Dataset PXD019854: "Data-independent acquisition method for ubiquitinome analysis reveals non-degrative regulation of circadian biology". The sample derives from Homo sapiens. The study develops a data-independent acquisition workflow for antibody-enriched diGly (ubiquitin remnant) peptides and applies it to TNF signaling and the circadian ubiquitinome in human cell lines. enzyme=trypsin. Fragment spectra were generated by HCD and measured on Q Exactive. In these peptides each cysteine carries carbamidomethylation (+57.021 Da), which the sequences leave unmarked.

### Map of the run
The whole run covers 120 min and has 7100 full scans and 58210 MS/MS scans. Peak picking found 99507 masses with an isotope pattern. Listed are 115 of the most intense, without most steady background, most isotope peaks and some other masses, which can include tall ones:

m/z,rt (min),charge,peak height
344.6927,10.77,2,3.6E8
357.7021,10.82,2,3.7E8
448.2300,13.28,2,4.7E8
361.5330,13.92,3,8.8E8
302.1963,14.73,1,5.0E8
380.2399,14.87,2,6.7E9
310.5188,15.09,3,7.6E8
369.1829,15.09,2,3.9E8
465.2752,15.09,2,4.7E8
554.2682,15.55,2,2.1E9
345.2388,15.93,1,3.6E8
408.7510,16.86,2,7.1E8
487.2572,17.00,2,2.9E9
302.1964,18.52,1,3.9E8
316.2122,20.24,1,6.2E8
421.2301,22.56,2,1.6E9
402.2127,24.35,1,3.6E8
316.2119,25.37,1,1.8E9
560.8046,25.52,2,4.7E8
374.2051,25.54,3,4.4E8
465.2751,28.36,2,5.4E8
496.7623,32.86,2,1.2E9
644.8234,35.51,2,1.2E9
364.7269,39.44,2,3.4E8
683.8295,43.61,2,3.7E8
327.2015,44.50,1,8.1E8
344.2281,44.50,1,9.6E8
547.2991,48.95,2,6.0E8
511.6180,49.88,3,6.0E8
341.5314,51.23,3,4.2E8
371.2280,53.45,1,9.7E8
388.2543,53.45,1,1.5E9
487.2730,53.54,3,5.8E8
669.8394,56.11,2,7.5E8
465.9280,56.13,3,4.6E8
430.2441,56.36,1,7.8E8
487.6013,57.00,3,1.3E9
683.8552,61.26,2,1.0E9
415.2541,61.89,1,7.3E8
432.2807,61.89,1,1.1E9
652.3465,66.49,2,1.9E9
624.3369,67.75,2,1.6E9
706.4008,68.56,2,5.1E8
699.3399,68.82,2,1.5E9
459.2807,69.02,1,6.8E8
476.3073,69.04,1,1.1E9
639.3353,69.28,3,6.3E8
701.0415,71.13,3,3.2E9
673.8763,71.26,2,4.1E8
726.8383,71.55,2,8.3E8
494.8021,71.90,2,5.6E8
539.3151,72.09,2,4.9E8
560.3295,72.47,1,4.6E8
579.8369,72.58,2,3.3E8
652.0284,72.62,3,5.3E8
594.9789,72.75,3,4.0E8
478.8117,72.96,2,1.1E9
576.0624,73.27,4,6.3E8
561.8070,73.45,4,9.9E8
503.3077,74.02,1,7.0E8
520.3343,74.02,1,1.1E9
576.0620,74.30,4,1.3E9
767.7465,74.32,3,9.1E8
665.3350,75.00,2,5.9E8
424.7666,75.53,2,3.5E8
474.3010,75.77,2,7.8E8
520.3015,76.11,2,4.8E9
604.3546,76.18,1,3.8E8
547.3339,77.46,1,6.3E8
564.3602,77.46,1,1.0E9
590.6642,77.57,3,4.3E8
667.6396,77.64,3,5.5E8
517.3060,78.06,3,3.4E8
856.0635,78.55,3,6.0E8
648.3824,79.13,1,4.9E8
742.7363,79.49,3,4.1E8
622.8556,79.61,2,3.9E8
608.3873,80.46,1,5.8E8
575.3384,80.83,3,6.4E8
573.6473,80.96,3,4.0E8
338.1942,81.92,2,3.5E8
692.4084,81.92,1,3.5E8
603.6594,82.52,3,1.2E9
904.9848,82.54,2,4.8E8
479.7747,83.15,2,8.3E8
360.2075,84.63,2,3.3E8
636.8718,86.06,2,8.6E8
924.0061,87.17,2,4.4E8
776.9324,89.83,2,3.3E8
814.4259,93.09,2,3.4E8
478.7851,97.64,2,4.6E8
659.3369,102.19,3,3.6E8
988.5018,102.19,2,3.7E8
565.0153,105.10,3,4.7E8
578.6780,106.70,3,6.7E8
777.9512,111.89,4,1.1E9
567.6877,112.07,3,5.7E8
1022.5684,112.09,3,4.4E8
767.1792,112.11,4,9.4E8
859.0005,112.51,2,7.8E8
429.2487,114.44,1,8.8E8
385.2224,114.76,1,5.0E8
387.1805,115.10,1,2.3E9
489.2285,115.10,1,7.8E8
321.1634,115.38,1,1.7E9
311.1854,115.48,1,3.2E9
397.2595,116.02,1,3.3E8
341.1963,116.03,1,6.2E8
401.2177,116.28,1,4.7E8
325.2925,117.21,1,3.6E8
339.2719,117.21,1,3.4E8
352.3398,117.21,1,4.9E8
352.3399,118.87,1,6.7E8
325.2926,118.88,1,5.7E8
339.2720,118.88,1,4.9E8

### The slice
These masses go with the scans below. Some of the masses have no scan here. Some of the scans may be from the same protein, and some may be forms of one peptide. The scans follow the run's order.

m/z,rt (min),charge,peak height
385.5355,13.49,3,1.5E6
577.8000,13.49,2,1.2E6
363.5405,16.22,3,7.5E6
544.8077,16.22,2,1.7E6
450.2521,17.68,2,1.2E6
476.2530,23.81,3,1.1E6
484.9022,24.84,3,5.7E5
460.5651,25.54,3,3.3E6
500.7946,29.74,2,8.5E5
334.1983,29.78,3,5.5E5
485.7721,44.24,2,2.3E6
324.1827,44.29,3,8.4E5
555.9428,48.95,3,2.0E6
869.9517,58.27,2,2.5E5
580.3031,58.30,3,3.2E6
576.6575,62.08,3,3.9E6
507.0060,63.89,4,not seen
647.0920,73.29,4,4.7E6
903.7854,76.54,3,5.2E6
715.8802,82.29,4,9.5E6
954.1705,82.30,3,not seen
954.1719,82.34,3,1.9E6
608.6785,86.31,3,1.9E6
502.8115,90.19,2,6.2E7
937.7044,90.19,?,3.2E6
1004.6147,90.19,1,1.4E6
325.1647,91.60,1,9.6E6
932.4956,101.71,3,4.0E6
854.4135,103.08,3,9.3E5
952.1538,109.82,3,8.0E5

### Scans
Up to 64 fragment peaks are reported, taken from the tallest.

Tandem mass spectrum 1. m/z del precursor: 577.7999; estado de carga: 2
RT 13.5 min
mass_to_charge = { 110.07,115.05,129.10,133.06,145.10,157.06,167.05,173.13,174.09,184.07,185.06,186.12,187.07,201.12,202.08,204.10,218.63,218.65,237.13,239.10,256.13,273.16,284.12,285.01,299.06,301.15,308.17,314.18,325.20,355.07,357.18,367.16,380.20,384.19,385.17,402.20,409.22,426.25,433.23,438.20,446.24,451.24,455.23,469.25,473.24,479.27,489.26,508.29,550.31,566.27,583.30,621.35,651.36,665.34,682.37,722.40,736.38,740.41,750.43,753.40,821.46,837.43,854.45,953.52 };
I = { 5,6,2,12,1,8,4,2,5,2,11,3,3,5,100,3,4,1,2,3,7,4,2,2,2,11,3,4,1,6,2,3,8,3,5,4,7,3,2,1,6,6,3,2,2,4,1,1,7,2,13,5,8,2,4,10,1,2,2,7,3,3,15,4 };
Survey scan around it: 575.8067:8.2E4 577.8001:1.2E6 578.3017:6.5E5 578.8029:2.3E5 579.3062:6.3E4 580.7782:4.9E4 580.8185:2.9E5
Candidate sequences:
* SNVTAVHK[GG]AN | high, 99%
From: Isocitrate dehydrogenase [NAD] subunit alpha, mitochondrial (IDH3A, P50213)
Annotation:
m/z 202.08: b2
m/z 854.45: y7
m/z 583.30: y4
m/z 133.06: y1
m/z 301.15: b3
m/z 185.06: b2-NH3
m/z 380.20: int HK[GG]
m/z 409.22: int TAVH
m/z 753.40: y6
m/z 550.31: int AVHK[GG]
m/z 115.05: y1-H2O
m/z 446.24: y3
m/z 451.24: int HK[GG]A
m/z 110.07: imm H
m/z 174.09: a2
m/z 385.17: b4-NH3
m/z 201.12: int VT
m/z 682.37: y5
m/z 314.18: int K[GG]A
m/z 402.20: b4
m/z 273.16: a3
m/z 953.52: y8
m/z 479.27: int VHK[GG]
m/z 837.43: y7-NH3
m/z 308.17: int AVH
m/z 455.23: b5-H2O
m/z 187.07: y2-NH3
m/z 204.10: y2
m/z 384.19: b4-H2O
m/z 566.27: y4-NH3
m/z 284.12: b3-NH3
m/z 173.13: int VT-CO
m/z 237.13: int VH
m/z 665.34: y5-NH3
m/z 184.07: b2-H2O
m/z 473.24: b5
m/z 736.38: y6-NH3

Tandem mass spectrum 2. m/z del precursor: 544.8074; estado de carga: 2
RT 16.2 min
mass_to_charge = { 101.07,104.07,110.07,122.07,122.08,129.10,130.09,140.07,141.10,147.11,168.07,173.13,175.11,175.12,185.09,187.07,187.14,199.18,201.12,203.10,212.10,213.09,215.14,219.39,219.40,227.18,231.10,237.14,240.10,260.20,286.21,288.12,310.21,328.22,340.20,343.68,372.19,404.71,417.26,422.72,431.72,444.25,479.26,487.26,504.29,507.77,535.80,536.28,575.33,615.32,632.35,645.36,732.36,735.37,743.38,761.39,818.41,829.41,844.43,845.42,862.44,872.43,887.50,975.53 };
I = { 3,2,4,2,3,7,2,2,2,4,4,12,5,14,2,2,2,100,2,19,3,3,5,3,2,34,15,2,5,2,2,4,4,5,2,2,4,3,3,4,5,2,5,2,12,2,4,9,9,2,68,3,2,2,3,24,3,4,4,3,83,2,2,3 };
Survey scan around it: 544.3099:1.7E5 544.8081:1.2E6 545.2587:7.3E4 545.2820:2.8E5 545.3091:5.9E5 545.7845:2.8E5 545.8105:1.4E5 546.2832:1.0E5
Candidate sequences:
* LITEGASK[GG]R | high, 99%
From: Isocitrate dehydrogenase [NAD] subunit alpha, mitochondrial (IDH3A, P50213)
Annotation:
m/z 199.18: a2
m/z 862.44: y7
m/z 632.35: y5
m/z 227.18: b2
m/z 761.39: y6
m/z 203.10: int TE-CO
m/z 231.10: int TE
m/z 175.12: y1
m/z 504.29: y3
m/z 575.33: y4
m/z 215.14: int IT
m/z 479.26: y8-H2O 2+
m/z 328.22: b3
m/z 431.72: y7 2+
m/z 288.12: int TEG
m/z 372.19: y6-H2O 2+
m/z 422.72: y7-H2O 2+
m/z 535.80: precursor-H2O 2+
m/z 844.43: y7-H2O
m/z 310.21: b3-H2O
m/z 743.38: y6-H2O
m/z 213.09: int TE-H2O
m/z 417.26: y2
m/z 975.53: y8
m/z 845.42: y7-NH3
m/z 615.32: y5-NH3
m/z 487.26: y3-NH3
m/z 187.14: int IT-CO
m/z 187.07: int EG

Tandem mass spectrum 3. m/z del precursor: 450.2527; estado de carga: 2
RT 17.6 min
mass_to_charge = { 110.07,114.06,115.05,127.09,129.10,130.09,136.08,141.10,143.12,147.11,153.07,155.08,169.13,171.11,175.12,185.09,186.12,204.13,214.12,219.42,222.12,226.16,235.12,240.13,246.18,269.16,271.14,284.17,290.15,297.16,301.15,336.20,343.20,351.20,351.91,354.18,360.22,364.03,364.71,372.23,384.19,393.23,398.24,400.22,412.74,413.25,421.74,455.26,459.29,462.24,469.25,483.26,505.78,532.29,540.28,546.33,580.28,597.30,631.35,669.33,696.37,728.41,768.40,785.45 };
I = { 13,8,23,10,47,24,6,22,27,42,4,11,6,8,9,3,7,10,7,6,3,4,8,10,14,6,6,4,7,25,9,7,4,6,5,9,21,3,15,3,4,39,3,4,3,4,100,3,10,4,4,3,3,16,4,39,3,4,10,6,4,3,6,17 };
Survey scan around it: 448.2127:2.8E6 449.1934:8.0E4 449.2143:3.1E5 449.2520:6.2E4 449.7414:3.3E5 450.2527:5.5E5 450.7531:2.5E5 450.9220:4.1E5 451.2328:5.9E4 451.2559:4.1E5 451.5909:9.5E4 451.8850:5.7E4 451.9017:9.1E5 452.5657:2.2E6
Candidate sequences:
* [Gln->pyro-Glu]-QK[GG]SVNVK | high, 99%
From: Protein phosphatase 1 regulatory subunit 29 (ELFN2, Q5R3F8)
Annotation:
m/z 129.10: y1-H2O
m/z 147.11: y1
m/z 546.33: y5
m/z 130.09: y1-NH3
m/z 360.22: y3
m/z 246.18: y2
m/z 459.29: y4
m/z 354.18: b2
m/z 301.15: int SVN
m/z 343.20: y3-NH3
m/z 540.28: b4
m/z 400.22: int SVNV

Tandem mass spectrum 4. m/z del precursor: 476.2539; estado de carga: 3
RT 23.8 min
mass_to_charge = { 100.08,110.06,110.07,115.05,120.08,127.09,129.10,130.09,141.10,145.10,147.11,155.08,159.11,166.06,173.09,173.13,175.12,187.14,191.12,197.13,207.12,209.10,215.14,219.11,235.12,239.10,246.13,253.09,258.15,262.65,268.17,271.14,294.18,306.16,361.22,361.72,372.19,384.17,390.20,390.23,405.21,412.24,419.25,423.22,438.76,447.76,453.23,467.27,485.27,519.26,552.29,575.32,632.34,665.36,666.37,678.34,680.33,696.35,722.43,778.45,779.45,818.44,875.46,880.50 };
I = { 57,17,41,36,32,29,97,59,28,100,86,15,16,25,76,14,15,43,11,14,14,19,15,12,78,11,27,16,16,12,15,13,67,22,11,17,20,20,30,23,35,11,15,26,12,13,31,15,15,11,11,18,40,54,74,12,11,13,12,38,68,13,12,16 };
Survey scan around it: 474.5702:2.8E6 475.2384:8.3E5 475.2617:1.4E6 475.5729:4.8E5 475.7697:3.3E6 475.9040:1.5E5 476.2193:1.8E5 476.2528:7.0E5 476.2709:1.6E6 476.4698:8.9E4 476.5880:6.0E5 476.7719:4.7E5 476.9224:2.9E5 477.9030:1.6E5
Candidate sequences: unidentified

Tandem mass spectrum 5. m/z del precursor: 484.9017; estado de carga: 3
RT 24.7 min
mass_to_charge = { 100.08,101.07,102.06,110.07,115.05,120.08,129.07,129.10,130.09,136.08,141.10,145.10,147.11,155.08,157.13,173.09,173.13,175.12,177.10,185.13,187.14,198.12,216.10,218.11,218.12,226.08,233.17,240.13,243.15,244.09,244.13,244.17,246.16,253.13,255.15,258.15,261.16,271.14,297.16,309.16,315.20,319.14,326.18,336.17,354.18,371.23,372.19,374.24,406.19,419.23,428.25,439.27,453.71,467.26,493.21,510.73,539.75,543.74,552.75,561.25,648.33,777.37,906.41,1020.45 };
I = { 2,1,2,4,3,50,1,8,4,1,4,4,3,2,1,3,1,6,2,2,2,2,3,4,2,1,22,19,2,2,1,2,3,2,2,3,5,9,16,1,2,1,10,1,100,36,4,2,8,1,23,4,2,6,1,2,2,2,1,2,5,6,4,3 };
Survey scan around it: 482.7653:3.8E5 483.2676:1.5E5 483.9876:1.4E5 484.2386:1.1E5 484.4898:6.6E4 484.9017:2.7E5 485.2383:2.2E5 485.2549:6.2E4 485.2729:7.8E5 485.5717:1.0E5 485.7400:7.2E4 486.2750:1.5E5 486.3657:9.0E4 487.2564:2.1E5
Candidate sequences:
* FLATNEEK[GG]CAR | high, 99%
From: Coiled-coil domain-containing protein 14 (CCDC14, Q49A88)
Annotation:
m/z 120.08: imm F
m/z 233.17: a2
m/z 406.19: y3
m/z 175.12: y1
m/z 777.37: y5
m/z 648.33: y4
m/z 261.16: b2
m/z 906.41: y6
m/z 1020.45: y7
m/z 246.16: y2
m/z 510.73: y7 2+
m/z 102.06: imm E
m/z 561.25: y8 2+
m/z 453.71: y6 2+
m/z 552.75: y8-NH3 2+

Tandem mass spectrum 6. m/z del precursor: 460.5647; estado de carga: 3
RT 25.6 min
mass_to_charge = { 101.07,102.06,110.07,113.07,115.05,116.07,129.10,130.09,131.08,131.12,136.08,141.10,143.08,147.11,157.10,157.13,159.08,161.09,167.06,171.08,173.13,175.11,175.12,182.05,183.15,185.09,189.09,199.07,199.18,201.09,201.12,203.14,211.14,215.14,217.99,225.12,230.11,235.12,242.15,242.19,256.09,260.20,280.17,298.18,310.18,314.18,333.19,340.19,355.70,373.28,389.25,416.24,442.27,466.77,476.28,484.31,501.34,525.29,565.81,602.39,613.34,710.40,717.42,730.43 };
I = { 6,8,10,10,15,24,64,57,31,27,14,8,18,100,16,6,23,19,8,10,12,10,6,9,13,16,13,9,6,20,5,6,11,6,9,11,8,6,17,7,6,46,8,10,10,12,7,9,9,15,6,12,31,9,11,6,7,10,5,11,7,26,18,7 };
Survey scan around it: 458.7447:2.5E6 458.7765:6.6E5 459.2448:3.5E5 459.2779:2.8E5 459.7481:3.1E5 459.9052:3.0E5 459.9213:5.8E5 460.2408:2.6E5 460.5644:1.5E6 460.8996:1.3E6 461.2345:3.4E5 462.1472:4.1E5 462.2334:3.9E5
Candidate sequences:
* ASDM[Oxidation]K[GG]DTQLLK | high, 99%
From: Coiled-coil domain-containing protein 14 (CCDC14, Q49A88)
Annotation:
m/z 147.11: y1
m/z 129.10: y1-H2O
m/z 130.09: y1-NH3
m/z 260.20: y2
m/z 131.08: a2
m/z 159.08: b2
m/z 717.42: y6
m/z 373.28: y3
m/z 602.39: y5
m/z 501.34: y4
m/z 242.19: y2-H2O
m/z 484.31: y4-NH3
m/z 101.07: imm Q
m/z 256.09: b3-H2O

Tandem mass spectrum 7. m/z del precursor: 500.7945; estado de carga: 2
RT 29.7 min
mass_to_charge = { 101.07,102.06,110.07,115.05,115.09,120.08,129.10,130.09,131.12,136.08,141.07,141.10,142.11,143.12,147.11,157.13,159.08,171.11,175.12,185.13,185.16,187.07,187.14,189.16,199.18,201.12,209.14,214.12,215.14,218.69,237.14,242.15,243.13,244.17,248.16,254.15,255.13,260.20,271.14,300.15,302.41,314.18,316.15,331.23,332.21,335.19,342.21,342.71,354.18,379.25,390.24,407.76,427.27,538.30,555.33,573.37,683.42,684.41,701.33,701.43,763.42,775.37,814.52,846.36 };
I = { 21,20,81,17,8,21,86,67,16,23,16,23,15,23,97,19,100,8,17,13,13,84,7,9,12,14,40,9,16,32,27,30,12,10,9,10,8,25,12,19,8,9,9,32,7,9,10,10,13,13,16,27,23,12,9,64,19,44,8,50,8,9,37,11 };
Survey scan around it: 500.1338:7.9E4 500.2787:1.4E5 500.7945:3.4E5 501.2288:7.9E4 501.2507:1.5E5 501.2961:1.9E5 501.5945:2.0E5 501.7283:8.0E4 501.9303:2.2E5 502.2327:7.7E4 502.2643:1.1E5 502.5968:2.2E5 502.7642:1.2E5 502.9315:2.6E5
Candidate sequences:
* DALQK[GG]ALK | high, 99%
From: Delta-1-pyrroline-5-carboxylate dehydrogenase, mitochondrial (ALDH4A1, P30038)
Annotation:
m/z 159.08: a2
m/z 147.11: y1
m/z 129.10: y1-H2O
m/z 187.07: b2
m/z 130.09: y1-NH3
m/z 573.37: y4
m/z 701.43: y5
m/z 684.41: y5-NH3
m/z 814.52: y6
m/z 331.23: y3
m/z 242.15: int LQ
m/z 407.76: y6 2+
m/z 260.20: y2
m/z 427.27: int K[GG]AL
m/z 101.07: imm Q
m/z 157.13: int AL-CO
m/z 300.15: b3
m/z 185.13: int AL
m/z 342.71: y5-NH3 2+
m/z 555.33: int ALQK[GG]
m/z 314.18: int K[GG]A

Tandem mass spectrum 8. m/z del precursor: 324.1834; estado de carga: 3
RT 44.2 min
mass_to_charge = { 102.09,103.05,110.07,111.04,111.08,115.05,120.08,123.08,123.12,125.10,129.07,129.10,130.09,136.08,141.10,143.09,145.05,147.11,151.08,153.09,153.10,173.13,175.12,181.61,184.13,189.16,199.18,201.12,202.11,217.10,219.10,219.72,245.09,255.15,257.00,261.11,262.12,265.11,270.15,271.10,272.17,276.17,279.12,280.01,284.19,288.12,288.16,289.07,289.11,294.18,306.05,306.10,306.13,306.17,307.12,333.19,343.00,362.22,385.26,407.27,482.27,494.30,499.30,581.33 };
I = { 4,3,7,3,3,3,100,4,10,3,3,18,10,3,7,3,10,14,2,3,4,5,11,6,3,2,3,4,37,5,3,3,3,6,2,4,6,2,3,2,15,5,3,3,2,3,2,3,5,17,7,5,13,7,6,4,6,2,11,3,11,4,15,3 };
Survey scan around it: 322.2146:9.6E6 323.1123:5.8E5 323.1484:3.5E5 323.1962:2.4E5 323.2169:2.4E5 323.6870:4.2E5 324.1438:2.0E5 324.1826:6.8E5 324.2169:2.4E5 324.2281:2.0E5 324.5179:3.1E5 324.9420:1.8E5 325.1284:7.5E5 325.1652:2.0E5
Candidate sequences:
* K[GG]FSSIFK | high, 99%
From: Coiled-coil domain-containing protein 14 (CCDC14, Q49A88)
Annotation:
m/z 120.08: imm F
m/z 129.10: y1-H2O
m/z 294.18: y2
m/z 147.11: y1
m/z 130.09: y1-NH3
m/z 276.17: y2-H2O
m/z 494.30: y4
m/z 270.15: int SSI-H2O
m/z 407.27: y3
m/z 581.33: y5
m/z 288.16: int SSI
m/z 362.22: a2

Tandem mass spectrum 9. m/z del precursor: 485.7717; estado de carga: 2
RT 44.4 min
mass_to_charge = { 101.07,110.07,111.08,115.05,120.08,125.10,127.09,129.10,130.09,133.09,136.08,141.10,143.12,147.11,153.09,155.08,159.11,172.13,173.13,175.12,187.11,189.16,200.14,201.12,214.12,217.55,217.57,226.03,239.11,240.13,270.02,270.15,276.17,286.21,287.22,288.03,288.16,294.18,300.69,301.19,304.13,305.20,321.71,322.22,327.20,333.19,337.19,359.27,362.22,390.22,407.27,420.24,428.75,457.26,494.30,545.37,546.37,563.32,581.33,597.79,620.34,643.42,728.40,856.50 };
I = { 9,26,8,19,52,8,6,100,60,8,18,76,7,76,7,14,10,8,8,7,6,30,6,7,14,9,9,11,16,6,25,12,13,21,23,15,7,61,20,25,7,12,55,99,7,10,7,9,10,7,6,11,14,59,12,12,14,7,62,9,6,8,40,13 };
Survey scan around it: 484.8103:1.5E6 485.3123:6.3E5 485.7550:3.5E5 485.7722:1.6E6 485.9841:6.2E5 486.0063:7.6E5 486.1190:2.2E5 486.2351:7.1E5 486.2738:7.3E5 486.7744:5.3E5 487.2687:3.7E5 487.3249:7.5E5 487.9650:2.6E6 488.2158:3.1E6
Same neutral mass as scan 8, in a different charge state and at about the same time. Recurring here: that scan's y1, y2, y3, y4 and y5.
Candidate sequences:
* K[GG]FSSIFK | high, 99%
From: Coiled-coil domain-containing protein 14 (CCDC14, Q49A88)
Annotation:
m/z 129.10: y1-H2O
m/z 147.11: y1
m/z 581.33: y5
m/z 294.18: y2
m/z 130.09: y1-NH3
m/z 120.08: imm F
m/z 728.40: y6
m/z 276.17: y2-H2O
m/z 270.15: int SSI-H2O
m/z 494.30: y4
m/z 362.22: a2
m/z 390.22: b2
m/z 563.32: y5-H2O
m/z 288.16: int SSI
m/z 407.27: y3

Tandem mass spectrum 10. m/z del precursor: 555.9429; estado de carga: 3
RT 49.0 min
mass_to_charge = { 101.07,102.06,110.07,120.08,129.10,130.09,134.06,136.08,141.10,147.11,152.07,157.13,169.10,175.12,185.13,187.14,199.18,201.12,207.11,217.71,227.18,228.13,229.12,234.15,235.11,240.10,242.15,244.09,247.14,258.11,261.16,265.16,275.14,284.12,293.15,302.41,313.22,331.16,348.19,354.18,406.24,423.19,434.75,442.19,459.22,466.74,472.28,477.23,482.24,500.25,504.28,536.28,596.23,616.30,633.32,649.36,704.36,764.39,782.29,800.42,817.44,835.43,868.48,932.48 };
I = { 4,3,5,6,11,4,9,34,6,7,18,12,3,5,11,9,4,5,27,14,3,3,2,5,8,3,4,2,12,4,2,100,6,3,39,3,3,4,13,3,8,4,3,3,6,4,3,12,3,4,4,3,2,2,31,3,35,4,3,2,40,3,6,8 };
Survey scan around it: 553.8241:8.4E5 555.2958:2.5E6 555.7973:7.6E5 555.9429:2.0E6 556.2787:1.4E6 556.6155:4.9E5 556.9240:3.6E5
Candidate sequences:
* AYEQK[GG]PADLLM[Oxidation]EK | high, 99%
From: DNA excision repair protein ERCC-1 (ERCC1, P07992)
Annotation:
m/z 136.08: imm Y
m/z 207.11: a2
m/z 129.10: y1-H2O
m/z 932.48: y8
m/z 235.11: b2
m/z 147.11: y1
m/z 868.48: y8-CH4SO
m/z 423.19: y3
m/z 764.39: y6
m/z 101.07: imm Q
m/z 130.09: y1-NH3
m/z 466.74: y8 2+
m/z 536.28: y4
m/z 649.36: y5
m/z 835.43: y7
m/z 472.28: y4-CH4SO
m/z 434.75: y8-CH4SO 2+
m/z 102.06: imm E

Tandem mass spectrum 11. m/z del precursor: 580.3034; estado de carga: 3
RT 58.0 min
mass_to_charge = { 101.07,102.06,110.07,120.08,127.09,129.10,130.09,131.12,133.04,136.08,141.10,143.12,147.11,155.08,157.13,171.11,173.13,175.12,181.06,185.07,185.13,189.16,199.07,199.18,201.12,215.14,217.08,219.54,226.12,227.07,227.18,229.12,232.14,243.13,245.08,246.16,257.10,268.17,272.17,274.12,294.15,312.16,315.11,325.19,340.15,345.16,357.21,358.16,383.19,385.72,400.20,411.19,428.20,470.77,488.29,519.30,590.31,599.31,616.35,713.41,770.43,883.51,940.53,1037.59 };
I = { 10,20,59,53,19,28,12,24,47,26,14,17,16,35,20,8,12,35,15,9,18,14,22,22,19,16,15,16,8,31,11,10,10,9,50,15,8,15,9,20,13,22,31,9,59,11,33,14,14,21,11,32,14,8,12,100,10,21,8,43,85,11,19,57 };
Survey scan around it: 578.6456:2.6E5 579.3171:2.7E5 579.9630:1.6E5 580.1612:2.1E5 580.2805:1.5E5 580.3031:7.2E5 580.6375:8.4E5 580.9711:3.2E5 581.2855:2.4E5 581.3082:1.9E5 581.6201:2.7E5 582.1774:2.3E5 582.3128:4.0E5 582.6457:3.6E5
Candidate sequences:
* EDLALCPGLGPQK[GG]AR | high, 99%
From: DNA excision repair protein ERCC-1 (ERCC1, P07992)
Annotation:
m/z 519.30: y9 2+
m/z 770.43: y6
m/z 340.15: b3-H2O
m/z 1037.59: y9
m/z 245.08: b2
m/z 133.04: imm C(cam)
m/z 713.41: y5
m/z 175.12: y1
m/z 155.08: int PG
m/z 357.21: y5 2+
m/z 411.19: b4-H2O
m/z 227.07: b2-H2O
m/z 315.11: int CPG
m/z 599.31: y10 2+
m/z 385.72: y6 2+
m/z 157.13: int LA-CO
m/z 102.06: a1
m/z 274.12: int LC
m/z 127.09: int PG-CO
m/z 201.12: int DL-CO
m/z 940.53: y8
m/z 185.13: int LA
m/z 143.12: int GL-CO
m/z 268.17: int PGL
m/z 217.08: a2
m/z 246.16: y2
m/z 358.16: b3
m/z 428.20: int LCPG
m/z 488.29: y3
m/z 883.51: y7
m/z 345.16: int ALC
m/z 229.12: int DL
m/z 101.07: imm Q
m/z 325.19: int PGLG
m/z 171.11: int GL
m/z 226.12: int PQ
m/z 616.35: y4
m/z 470.77: y8 2+

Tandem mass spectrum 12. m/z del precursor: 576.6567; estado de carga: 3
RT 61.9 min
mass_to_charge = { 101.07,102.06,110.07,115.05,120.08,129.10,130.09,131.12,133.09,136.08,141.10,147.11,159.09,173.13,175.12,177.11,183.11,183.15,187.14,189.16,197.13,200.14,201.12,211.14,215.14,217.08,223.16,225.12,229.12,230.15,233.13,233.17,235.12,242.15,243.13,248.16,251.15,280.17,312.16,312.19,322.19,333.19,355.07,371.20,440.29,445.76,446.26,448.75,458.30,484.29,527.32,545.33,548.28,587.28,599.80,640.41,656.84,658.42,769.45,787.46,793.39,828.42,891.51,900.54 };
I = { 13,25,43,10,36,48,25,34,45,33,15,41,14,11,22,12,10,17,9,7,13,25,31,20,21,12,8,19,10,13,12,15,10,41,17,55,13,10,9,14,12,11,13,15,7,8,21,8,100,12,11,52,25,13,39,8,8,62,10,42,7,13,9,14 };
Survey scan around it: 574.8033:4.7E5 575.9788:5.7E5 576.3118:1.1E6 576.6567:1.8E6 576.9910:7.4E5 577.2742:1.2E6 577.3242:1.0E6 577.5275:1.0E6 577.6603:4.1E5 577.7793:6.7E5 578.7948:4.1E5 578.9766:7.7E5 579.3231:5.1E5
Candidate sequences:
* LQK[GG]QTDLELSPLTK | high, 99%
From: Spindle and kinetochore-associated protein 2 (SKA2, Q8WVK7)
Annotation:
m/z 458.30: y4
m/z 658.42: y6
m/z 248.16: y2
m/z 545.33: y5
m/z 129.10: y1-H2O
m/z 787.46: y7
m/z 147.11: y1
m/z 242.15: b2
m/z 130.09: y1-NH3
m/z 102.06: imm E
m/z 225.12: b2-NH3
m/z 900.54: y8
m/z 312.19: int PLT
m/z 587.28: int K[GG]QTD
m/z 101.07: imm Q
m/z 828.42: b6
m/z 230.15: y2-H2O
m/z 484.29: b3
m/z 527.32: y5-H2O
m/z 769.45: y7-H2O
m/z 640.41: y6-H2O
m/z 440.29: y4-H2O

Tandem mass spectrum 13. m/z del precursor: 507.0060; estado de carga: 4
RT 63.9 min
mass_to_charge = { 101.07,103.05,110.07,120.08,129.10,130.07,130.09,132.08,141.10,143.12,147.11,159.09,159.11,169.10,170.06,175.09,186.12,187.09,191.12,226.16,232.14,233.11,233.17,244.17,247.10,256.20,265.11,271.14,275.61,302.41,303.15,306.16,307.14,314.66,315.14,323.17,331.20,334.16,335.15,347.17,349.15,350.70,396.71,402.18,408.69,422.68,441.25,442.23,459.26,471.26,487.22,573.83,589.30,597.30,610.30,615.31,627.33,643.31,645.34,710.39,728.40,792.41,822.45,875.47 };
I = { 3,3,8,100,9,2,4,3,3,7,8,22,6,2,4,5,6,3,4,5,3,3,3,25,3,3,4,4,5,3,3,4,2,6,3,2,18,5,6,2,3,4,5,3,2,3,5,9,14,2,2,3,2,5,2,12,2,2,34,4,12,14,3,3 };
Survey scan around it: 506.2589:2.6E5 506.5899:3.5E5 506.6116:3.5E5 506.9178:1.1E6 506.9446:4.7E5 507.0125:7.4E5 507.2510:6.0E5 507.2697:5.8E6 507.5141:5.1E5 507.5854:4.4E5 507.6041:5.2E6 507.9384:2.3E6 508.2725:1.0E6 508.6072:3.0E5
Candidate sequences: unassigned

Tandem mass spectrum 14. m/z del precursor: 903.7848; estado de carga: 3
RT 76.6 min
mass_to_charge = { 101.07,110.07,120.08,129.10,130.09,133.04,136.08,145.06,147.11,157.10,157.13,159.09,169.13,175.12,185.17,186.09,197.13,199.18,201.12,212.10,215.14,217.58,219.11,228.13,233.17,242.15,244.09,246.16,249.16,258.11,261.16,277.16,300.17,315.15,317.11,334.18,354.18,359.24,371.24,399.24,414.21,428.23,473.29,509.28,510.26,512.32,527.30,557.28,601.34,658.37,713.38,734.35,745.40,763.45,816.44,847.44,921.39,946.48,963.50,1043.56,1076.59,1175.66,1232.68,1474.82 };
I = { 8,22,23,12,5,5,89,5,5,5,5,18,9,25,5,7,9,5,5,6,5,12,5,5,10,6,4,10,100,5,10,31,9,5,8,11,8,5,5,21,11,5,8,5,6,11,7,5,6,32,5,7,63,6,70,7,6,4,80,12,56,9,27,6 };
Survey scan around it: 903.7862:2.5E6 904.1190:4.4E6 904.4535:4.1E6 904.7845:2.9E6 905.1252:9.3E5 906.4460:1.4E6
Candidate sequences:
* LYGSGDQEAWQK[GG]GVLFASGQNLAR | high, 99%
From: Cytosol aminopeptidase (LAP3, P28838)
Annotation:
m/z 249.16: a2
m/z 136.08: imm Y
m/z 963.50: y9
m/z 816.44: y8
m/z 745.40: y7
m/z 1076.59: y10
m/z 658.37: y6
m/z 277.16: b2
m/z 1232.68: y12
m/z 175.12: y1
m/z 120.08: imm F
m/z 399.24: int K[GG]GV
m/z 159.09: imm W
m/z 129.10: int GV-CO
m/z 512.32: int K[GG]GVL
m/z 334.18: b3
m/z 233.17: int LF-CO
m/z 246.16: y2
m/z 261.16: int LF
m/z 300.17: int K[GG]G
m/z 1175.66: y11
m/z 101.07: imm Q
m/z 473.29: y4
m/z 317.11: int GSGD
m/z 527.30: int QK[GG]GV
m/z 186.09: int GQ
m/z 1474.82: y13
m/z 601.34: y5
m/z 921.39: b9
m/z 428.23: int QK[GG]G
m/z 258.11: int QE
m/z 315.15: int WQ
m/z 219.11: int FA
m/z 359.24: y3
m/z 557.28: int WQK[GG]
m/z 228.13: int NL
m/z 145.06: int GS
m/z 157.10: int GV
m/z 946.48: y9-NH3
m/z 244.09: int DQ

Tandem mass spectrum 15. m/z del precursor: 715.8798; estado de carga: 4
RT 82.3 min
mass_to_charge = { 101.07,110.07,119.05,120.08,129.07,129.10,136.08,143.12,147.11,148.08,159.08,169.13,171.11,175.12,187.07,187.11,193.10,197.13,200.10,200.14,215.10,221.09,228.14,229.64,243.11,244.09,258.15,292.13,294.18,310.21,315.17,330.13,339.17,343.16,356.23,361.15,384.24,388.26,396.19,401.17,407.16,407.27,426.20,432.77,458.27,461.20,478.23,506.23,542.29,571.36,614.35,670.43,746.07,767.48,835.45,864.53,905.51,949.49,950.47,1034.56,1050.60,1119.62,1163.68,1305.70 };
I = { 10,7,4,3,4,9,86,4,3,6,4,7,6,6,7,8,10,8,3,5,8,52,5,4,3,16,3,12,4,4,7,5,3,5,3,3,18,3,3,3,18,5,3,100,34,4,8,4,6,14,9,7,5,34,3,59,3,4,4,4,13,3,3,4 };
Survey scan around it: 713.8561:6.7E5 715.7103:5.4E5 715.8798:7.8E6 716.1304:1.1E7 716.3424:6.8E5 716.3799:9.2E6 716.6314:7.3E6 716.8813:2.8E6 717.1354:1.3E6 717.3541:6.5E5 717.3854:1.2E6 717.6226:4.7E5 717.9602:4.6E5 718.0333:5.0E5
Candidate sequences:
* YGADVDAGSIVHAAQK[GG]LGEPPVLPVSR | fairly high, 90%
From: Protein phosphatase 1 regulatory subunit 29 (ELFN2, Q5R3F8)
Annotation:
m/z 432.77: y8 2+
m/z 136.08: imm Y
m/z 864.53: y8
m/z 221.09: b2
m/z 458.27: y4
m/z 767.48: y7
m/z 384.24: y7 2+
m/z 407.16: b4
m/z 244.09: int GAD
m/z 571.36: y5
m/z 1050.60: y10
m/z 292.13: b3
m/z 101.07: imm Q
m/z 193.10: a2
m/z 478.23: a5
m/z 187.11: int VS
m/z 215.10: int DV
m/z 197.13: int PV
m/z 110.07: imm H
m/z 187.07: int AD
m/z 670.43: y6
m/z 169.13: int PV-CO
m/z 175.12: y1
m/z 542.29: int K[GG]LGE
m/z 343.16: int GADV
m/z 407.27: int PPVL
m/z 330.13: int DVD
m/z 159.08: int AD-CO
m/z 229.64: y4 2+
m/z 294.18: int PPV
m/z 506.23: b5
m/z 310.21: int PVL
m/z 129.07: int GA
m/z 1163.68: y11
m/z 200.10: int AQ
m/z 356.23: int K[GG]L
m/z 258.15: int GSI
m/z 401.17: int ADVD
Looks chimeric with: VAQNLVGPDNVHVALSLVEYKPELQK, charge 4, m/z 715.90; its peaks: y1 147.11, b2 171.11, y3 388.26, y5 614.35, y7 905.51, y8 1034.56

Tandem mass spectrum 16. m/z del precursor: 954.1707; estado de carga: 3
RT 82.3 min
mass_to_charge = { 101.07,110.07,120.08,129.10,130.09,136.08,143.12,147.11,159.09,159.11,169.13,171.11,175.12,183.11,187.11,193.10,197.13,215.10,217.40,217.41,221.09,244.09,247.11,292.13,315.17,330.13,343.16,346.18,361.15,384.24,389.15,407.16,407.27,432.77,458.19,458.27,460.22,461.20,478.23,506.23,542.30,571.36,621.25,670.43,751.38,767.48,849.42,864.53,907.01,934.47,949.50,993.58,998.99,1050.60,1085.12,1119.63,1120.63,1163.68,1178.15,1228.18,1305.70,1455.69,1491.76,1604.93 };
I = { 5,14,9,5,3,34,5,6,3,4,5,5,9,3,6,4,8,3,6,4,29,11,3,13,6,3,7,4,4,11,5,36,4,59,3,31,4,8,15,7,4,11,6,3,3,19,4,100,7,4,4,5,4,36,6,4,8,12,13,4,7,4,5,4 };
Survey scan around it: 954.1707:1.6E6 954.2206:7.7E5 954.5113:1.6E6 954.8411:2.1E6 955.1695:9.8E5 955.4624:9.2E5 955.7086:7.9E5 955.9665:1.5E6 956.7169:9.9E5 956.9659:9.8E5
Same neutral mass as scan 15, in a different charge state and at about the same time. Shared peaks include scan 15's y5, y6, y7, y7 2+, y8, y8 2+, y10 and y11.
Candidate sequences:
* YGADVDAGSIVHAAQK[GG]LGEPPVLPVSR | high, 99%
From: Protein phosphatase 1 regulatory subunit 29 (ELFN2, Q5R3F8)
Annotation:
m/z 864.53: y8
m/z 432.77: y8 2+
m/z 407.16: b4
m/z 1050.60: y10
m/z 136.08: imm Y
m/z 458.27: y4
m/z 221.09: b2
m/z 767.48: y7
m/z 478.23: a5
m/z 110.07: imm H
m/z 1178.15: y22 2+
m/z 292.13: b3
m/z 1163.68: y11
m/z 244.09: int GAD
m/z 571.36: y5
m/z 384.24: y7 2+
m/z 175.12: y1
m/z 197.13: int PV
m/z 1120.63: y21 2+
m/z 343.16: int GADV
m/z 506.23: b5
m/z 907.01: y16 2+
m/z 1085.12: y20 2+
m/z 621.25: b6
m/z 187.11: int VS
m/z 993.58: y9
m/z 171.11: int LG
m/z 101.07: imm Q
m/z 169.13: int PV-CO
m/z 389.15: b4-H2O
m/z 143.12: int LG-CO
m/z 159.11: int VS-CO
m/z 407.27: int PPVL
m/z 542.30: int K[GG]LGE
m/z 1455.69: b15
m/z 934.47: b18 2+
m/z 998.99: b19 2+
m/z 1604.93: y14
m/z 193.10: a2
m/z 849.42: b16 2+
m/z 215.10: int DV
m/z 670.43: y6
m/z 330.13: int DVD

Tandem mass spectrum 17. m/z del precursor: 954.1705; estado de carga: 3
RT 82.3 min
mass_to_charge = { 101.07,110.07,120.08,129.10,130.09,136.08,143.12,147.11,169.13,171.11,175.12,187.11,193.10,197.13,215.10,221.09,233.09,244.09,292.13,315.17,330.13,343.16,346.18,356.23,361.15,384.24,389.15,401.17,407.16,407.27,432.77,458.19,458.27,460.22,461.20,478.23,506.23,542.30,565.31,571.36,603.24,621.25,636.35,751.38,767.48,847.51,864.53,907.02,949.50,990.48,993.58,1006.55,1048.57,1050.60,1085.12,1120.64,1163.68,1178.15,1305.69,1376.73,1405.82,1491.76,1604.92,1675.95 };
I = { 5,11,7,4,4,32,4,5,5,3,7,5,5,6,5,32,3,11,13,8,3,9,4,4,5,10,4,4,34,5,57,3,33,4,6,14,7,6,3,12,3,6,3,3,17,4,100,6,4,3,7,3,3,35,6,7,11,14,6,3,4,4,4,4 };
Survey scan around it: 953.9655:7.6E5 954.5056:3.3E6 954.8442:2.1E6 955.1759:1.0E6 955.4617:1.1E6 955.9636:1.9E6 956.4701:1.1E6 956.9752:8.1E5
Same neutral mass as scan 15, in a different charge state and at about the same time. Recurring here: that scan's y4, y5, y7, y7 2+, y8, y8 2+, y10 and y11.
Candidate sequences:
* YGADVDAGSIVHAAQK[GG]LGEPPVLPVSR | high, 99%
From: Protein phosphatase 1 regulatory subunit 29 (ELFN2, Q5R3F8)
Annotation:
m/z 864.53: y8
m/z 432.77: y8 2+
m/z 1050.60: y10
m/z 407.16: b4
m/z 458.27: y4
m/z 136.08: imm Y
m/z 221.09: b2
m/z 767.48: y7
m/z 478.23: a5
m/z 1178.15: y22 2+
m/z 292.13: b3
m/z 571.36: y5
m/z 1163.68: y11
m/z 244.09: int GAD
m/z 110.07: imm H
m/z 384.24: y7 2+
m/z 343.16: int GADV
m/z 1120.64: y21 2+
m/z 175.12: y1
m/z 506.23: b5
m/z 993.58: y9
m/z 907.02: y16 2+
m/z 621.25: b6
m/z 197.13: int PV
m/z 542.30: int K[GG]LGE
m/z 1085.12: y20 2+
m/z 193.10: a2
m/z 187.11: int VS
m/z 169.13: int PV-CO
m/z 407.27: int PPVL
m/z 215.10: int DV
m/z 101.07: imm Q
m/z 847.51: y8-NH3
m/z 1405.82: y12
m/z 143.12: int LG-CO
m/z 389.15: b4-H2O
m/z 356.23: int K[GG]L
m/z 401.17: int ADVD
m/z 1604.92: y14
m/z 1675.95: y15
m/z 171.11: int LG
m/z 990.48: b19-NH3 2+
m/z 603.24: b6-H2O
m/z 330.13: int DVD

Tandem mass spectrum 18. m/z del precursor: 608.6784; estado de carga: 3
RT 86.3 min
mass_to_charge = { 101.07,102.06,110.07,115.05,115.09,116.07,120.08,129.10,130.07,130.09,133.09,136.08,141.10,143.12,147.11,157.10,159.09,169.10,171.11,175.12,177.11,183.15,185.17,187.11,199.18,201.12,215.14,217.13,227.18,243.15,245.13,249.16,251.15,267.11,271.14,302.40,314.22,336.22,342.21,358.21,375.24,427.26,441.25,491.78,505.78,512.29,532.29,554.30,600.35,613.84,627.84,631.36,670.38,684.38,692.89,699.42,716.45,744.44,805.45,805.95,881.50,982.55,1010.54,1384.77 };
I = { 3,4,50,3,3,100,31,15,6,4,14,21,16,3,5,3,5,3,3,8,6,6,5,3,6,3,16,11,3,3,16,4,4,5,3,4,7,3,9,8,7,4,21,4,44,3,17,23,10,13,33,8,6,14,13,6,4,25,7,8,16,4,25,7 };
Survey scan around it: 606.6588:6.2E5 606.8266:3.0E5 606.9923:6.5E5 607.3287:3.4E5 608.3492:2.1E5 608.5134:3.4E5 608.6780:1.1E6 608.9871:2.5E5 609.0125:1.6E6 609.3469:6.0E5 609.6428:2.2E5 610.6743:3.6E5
Candidate sequences:
* RLFDVLHEPFLK[GG]VP | high, 99%
From: DNA excision repair protein ERCC-1 (ERCC1, P07992)
Annotation:
m/z 116.07: y1
m/z 110.07: imm H
m/z 505.78: b8 2+
m/z 627.84: b10 2+
m/z 120.08: imm F
m/z 744.44: b6
m/z 1010.54: b8
m/z 554.30: b9 2+
m/z 441.25: b7 2+
m/z 532.29: b4
m/z 245.13: int PF
m/z 215.14: y2
m/z 881.50: b7
m/z 684.38: b11 2+
m/z 217.13: int PF-CO
m/z 600.35: int PFLK[GG]
m/z 342.21: int K[GG]V
m/z 805.95: b12 2+ 13C
m/z 358.21: int PFL
m/z 631.36: b5
m/z 805.45: b12 2+
m/z 314.22: int K[GG]V-CO
m/z 699.42: int PFLK[GG]V
m/z 267.11: int HE
m/z 982.55: a8
m/z 102.06: imm E
m/z 716.45: a6
m/z 251.15: int LH

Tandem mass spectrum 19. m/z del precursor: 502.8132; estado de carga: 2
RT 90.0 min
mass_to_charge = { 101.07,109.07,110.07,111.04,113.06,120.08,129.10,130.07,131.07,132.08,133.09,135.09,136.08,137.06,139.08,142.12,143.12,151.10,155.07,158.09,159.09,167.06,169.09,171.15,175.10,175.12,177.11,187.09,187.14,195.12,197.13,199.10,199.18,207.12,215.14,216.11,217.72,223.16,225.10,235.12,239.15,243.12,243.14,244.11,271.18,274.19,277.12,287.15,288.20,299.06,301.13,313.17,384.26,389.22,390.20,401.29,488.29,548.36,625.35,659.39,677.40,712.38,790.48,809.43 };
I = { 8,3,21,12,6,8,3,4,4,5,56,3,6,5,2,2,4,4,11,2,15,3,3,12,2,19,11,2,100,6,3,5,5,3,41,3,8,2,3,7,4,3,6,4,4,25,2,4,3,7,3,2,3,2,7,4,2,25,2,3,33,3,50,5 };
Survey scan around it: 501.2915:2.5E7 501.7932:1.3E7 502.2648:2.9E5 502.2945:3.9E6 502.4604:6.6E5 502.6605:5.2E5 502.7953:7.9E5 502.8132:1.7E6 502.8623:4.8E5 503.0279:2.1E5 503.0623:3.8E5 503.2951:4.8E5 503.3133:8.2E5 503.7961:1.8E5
Candidate sequences:
* TLIEFLLR | high, 98%
From: Cytosol aminopeptidase (LAP3, P28838)
Annotation:
m/z 187.14: a2
m/z 790.48: y6
m/z 215.14: b2
m/z 677.40: y5
m/z 548.36: y4
m/z 175.12: y1
m/z 120.08: imm F
m/z 390.20: int IEF
m/z 243.14: int IE
m/z 271.18: y2-NH3
m/z 401.29: y3
m/z 288.20: y2
m/z 659.39: y5-H2O
m/z 384.26: y3-NH3
m/z 197.13: b2-H2O
m/z 158.09: y1-NH3
m/z 277.12: int EF

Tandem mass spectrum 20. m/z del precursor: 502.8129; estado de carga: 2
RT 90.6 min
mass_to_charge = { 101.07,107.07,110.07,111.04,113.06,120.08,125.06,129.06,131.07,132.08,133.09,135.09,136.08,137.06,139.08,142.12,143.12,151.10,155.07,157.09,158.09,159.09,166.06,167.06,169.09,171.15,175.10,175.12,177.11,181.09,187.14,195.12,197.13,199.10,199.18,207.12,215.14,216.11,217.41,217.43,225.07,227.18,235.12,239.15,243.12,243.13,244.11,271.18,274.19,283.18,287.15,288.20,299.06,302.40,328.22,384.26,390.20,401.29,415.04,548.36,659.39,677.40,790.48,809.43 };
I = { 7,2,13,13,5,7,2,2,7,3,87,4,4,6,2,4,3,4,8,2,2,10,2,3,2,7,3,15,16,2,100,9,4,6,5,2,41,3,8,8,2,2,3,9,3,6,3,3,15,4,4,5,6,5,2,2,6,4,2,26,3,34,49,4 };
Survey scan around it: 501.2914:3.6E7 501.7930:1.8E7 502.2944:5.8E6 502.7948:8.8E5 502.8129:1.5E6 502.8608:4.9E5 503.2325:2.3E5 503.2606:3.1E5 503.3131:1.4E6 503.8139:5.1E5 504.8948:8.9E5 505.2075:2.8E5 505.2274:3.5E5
The same precursor as scan 19. The peaks in common include that scan's b2, y1, y2, y3, y4, y5 and y6.
Candidate sequences:
* TLIEFLLR | fairly high, 95%
From: Cytosol aminopeptidase (LAP3, P28838)
Annotation:
m/z 187.14: a2
m/z 790.48: y6
m/z 215.14: b2
m/z 677.40: y5
m/z 548.36: y4
m/z 175.12: y1
m/z 120.08: imm F
m/z 243.13: int IE
m/z 390.20: int IEF
m/z 199.18: int LI-CO
m/z 288.20: y2
m/z 197.13: b2-H2O
m/z 401.29: y3
m/z 271.18: y2-NH3
m/z 659.39: y5-H2O
m/z 384.26: y3-NH3
m/z 328.22: b3
m/z 158.09: y1-NH3
m/z 227.18: int LI

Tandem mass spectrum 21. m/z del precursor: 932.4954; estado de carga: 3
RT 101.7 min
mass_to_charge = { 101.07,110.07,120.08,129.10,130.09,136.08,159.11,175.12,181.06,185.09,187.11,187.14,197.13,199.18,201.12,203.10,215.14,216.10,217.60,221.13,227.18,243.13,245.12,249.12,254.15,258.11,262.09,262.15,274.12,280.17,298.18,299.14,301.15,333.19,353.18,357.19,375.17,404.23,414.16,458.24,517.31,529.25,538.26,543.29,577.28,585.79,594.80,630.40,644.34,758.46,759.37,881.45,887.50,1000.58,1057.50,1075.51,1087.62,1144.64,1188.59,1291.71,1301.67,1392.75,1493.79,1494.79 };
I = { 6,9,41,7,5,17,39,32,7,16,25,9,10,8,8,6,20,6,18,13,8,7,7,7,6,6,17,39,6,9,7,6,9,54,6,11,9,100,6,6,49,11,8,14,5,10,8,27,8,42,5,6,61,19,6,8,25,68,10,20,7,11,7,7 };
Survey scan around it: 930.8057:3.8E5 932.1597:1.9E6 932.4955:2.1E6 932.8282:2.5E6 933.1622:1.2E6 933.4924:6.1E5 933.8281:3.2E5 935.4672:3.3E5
Candidate sequences:
* SVNK[GG]TDSQTLLTTFGSLEQLIAASR picked at isotope +1 | high, 99%
From: DNA excision repair protein ERCC-1 (ERCC1, P07992)
Annotation:
m/z 404.23: y4
m/z 1144.64: y11
m/z 887.50: y8
m/z 333.19: y3
m/z 517.31: y5
m/z 758.46: y7
m/z 120.08: imm F
m/z 262.15: y2
m/z 159.11: a2
m/z 175.12: y1
m/z 630.40: y6
m/z 187.11: b2
m/z 1087.62: y10
m/z 1291.71: y12
m/z 215.14: int TL
m/z 1000.58: y9
m/z 185.09: int TT-H2O
m/z 543.29: b4
m/z 221.13: int TF-CO
m/z 357.19: int NK[GG]
m/z 529.25: b9-H2O 2+
m/z 1392.75: y13
m/z 1188.59: b10
m/z 585.79: b10-H2O 2+
m/z 197.13: int TL-H2O
m/z 301.15: b3
m/z 187.14: int TL-CO
m/z 644.34: b5
m/z 201.12: int SL
m/z 227.18: int LL
m/z 594.80: b10 2+
m/z 199.18: int LL-CO
m/z 538.26: b9 2+
m/z 1075.51: b9
m/z 249.12: int TF
m/z 1301.67: b11
m/z 1494.79: y14 13C
m/z 1493.79: y14
m/z 245.12: y2-NH3
m/z 243.13: int LE
m/z 458.24: int NK[GG]T
m/z 101.07: imm Q
m/z 1057.50: b9-H2O
m/z 216.10: int SQ
m/z 258.11: int EQ
m/z 203.10: int TT
m/z 759.37: b6

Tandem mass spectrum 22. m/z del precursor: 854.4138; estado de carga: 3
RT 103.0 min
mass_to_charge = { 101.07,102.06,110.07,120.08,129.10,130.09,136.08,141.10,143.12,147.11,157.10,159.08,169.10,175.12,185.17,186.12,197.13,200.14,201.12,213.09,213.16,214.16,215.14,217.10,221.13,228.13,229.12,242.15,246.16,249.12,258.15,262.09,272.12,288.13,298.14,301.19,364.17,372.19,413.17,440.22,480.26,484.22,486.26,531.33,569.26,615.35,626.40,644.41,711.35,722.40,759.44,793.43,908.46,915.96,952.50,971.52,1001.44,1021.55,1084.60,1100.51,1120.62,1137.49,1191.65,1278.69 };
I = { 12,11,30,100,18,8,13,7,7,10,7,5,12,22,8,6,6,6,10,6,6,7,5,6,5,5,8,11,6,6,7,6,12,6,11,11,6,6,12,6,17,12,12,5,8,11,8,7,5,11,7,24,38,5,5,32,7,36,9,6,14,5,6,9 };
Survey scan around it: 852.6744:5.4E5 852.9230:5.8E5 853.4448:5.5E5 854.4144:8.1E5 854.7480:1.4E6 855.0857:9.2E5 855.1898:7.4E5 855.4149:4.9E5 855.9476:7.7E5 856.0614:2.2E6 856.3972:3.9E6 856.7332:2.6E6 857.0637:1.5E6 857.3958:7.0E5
Candidate sequences:
* VGDPAEDFGTFFSAVIDAK[GG]SFAR | high, 99%
From: Delta-1-pyrroline-5-carboxylate dehydrogenase, mitochondrial (ALDH4A1, P30038)
Annotation:
m/z 120.08: imm F
m/z 908.46: y7
m/z 1021.55: y8
m/z 793.43: y6
m/z 175.12: y1
m/z 129.10: a2
m/z 480.26: y4
m/z 1120.62: y9
m/z 413.17: int DPAE
m/z 169.10: int PA
m/z 272.12: b3
m/z 722.40: y5
m/z 102.06: imm E
m/z 298.14: int PAE
m/z 201.12: int ID-CO
m/z 1278.69: y11
m/z 569.26: b6
m/z 229.12: int ID
m/z 185.17: int VI-CO
m/z 141.10: int PA-CO
m/z 258.15: int SAV
m/z 157.10: b2
m/z 246.16: y2
m/z 213.09: int DP
m/z 1191.65: y10
m/z 440.22: b5
m/z 249.12: int TF
m/z 213.16: int VI
m/z 221.13: int TF-CO
m/z 159.08: int GT

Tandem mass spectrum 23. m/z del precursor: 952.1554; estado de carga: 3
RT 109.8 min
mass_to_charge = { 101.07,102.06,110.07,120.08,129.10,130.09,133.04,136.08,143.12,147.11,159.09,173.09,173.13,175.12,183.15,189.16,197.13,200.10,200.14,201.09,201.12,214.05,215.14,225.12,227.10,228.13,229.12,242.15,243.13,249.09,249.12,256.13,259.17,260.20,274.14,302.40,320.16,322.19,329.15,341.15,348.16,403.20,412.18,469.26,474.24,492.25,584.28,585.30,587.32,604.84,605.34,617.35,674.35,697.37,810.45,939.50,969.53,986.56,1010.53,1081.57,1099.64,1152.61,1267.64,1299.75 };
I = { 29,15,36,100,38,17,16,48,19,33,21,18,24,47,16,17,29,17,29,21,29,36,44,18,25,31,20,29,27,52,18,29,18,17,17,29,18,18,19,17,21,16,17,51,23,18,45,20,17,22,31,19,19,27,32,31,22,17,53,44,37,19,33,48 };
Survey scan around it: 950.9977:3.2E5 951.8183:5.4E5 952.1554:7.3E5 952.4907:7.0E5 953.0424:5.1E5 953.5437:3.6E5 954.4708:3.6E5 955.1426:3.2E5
Candidate sequences:
* TM[Oxidation]VGQGK[GG]TVIQAEIDAAAELIDFFR picked at isotope +1 | high, 98%
From: Delta-1-pyrroline-5-carboxylate dehydrogenase, mitochondrial (ALDH4A1, P30038)
Annotation:
m/z 120.08: imm F
m/z 1010.53: y8
m/z 249.09: b2
m/z 469.26: y3
m/z 175.12: y1
m/z 584.28: y4
m/z 1081.57: y9
m/z 1267.64: y11
m/z 810.45: y6
m/z 939.50: y7
m/z 101.07: imm Q
m/z 697.37: y5
m/z 348.16: b3
m/z 1152.61: y10
m/z 329.15: int QAE
m/z 320.16: a3
m/z 322.19: y2
m/z 102.06: imm E

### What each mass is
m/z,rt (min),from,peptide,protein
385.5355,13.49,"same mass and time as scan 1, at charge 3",SNVTAVHK[GG]AN,IDH3A
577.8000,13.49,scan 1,SNVTAVHK[GG]AN,IDH3A
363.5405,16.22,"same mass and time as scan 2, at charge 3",LITEGASK[GG]R,IDH3A
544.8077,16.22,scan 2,LITEGASK[GG]R,IDH3A
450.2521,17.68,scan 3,[Gln->pyro-Glu]-QK[GG]SVNVK,ELFN2
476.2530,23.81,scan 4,unknown,-
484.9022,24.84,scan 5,FLATNEEK[GG]CAR,CCDC14
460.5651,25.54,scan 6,ASDM[Oxidation]K[GG]DTQLLK,CCDC14
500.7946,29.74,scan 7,DALQK[GG]ALK,ALDH4A1
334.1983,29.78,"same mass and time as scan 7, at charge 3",DALQK[GG]ALK,ALDH4A1
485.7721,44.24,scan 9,K[GG]FSSIFK,CCDC14
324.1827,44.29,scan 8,K[GG]FSSIFK,CCDC14
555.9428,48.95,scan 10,AYEQK[GG]PADLLM[Oxidation]EK,ERCC1
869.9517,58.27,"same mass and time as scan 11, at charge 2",EDLALCPGLGPQK[GG]AR,ERCC1
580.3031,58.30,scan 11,EDLALCPGLGPQK[GG]AR,ERCC1
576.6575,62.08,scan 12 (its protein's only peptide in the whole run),LQK[GG]QTDLELSPLTK,SKA2 (rests on one peptide)
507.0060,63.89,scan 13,unknown,-
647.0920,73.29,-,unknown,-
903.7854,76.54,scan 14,LYGSGDQEAWQK[GG]GVLFASGQNLAR,LAP3
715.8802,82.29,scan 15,YGADVDAGSIVHAAQK[GG]LGEPPVLPVSR,ELFN2
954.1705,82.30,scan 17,YGADVDAGSIVHAAQK[GG]LGEPPVLPVSR,ELFN2
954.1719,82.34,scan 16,YGADVDAGSIVHAAQK[GG]LGEPPVLPVSR,ELFN2
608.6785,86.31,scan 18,RLFDVLHEPFLK[GG]VP,ERCC1
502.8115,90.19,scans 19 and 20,TLIEFLLR,LAP3
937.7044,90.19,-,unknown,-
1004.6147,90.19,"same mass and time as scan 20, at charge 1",TLIEFLLR,LAP3
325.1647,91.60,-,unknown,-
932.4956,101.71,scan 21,SVNK[GG]TDSQTLLTTFGSLEQLIAASR picked at isotope +1,ERCC1
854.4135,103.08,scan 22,VGDPAEDFGTFFSAVIDAK[GG]SFAR,ALDH4A1
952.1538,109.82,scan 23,TM[Oxidation]VGQGK[GG]TVIQAEIDAAAELIDFFR picked at isotope +1,ALDH4A1

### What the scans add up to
- Scans 1 and 2: 2 peptides of Isocitrate dehydrogenase [NAD] subunit alpha, mitochondrial (IDH3A, P50213). These scans cover residues 170-178 and 193-202 of its 366 residues.
- Scans 3, 15, 16 and 17: 2 peptides of Protein phosphatase 1 regulatory subunit 29 (ELFN2, Q5R3F8). These scans cover residues 429-435 and 443-469 of its 820 residues.
- Scans 5, 6, 8 and 9: 3 peptides of Coiled-coil domain-containing protein 14 (CCDC14, Q49A88). These scans cover residues 382-392, 568-574 and 848-858 of its 953 residues.
- Scans 7, 22 and 23: 3 peptides of Delta-1-pyrroline-5-carboxylate dehydrogenase, mitochondrial (ALDH4A1, P30038). These scans cover residues 48-55, 147-171 and 377-399 of its 563 residues.
- Scans 10, 11, 18 and 21: 4 peptides of DNA excision repair protein ERCC-1 (ERCC1, P07992). These scans cover residues 214-226 and 244-297 of its 297 residues.
- Scans 14, 19 and 20: 2 peptides of Cytosol aminopeptidase (LAP3, P28838). These scans cover residues 177-200 and 506-513 of its 519 residues.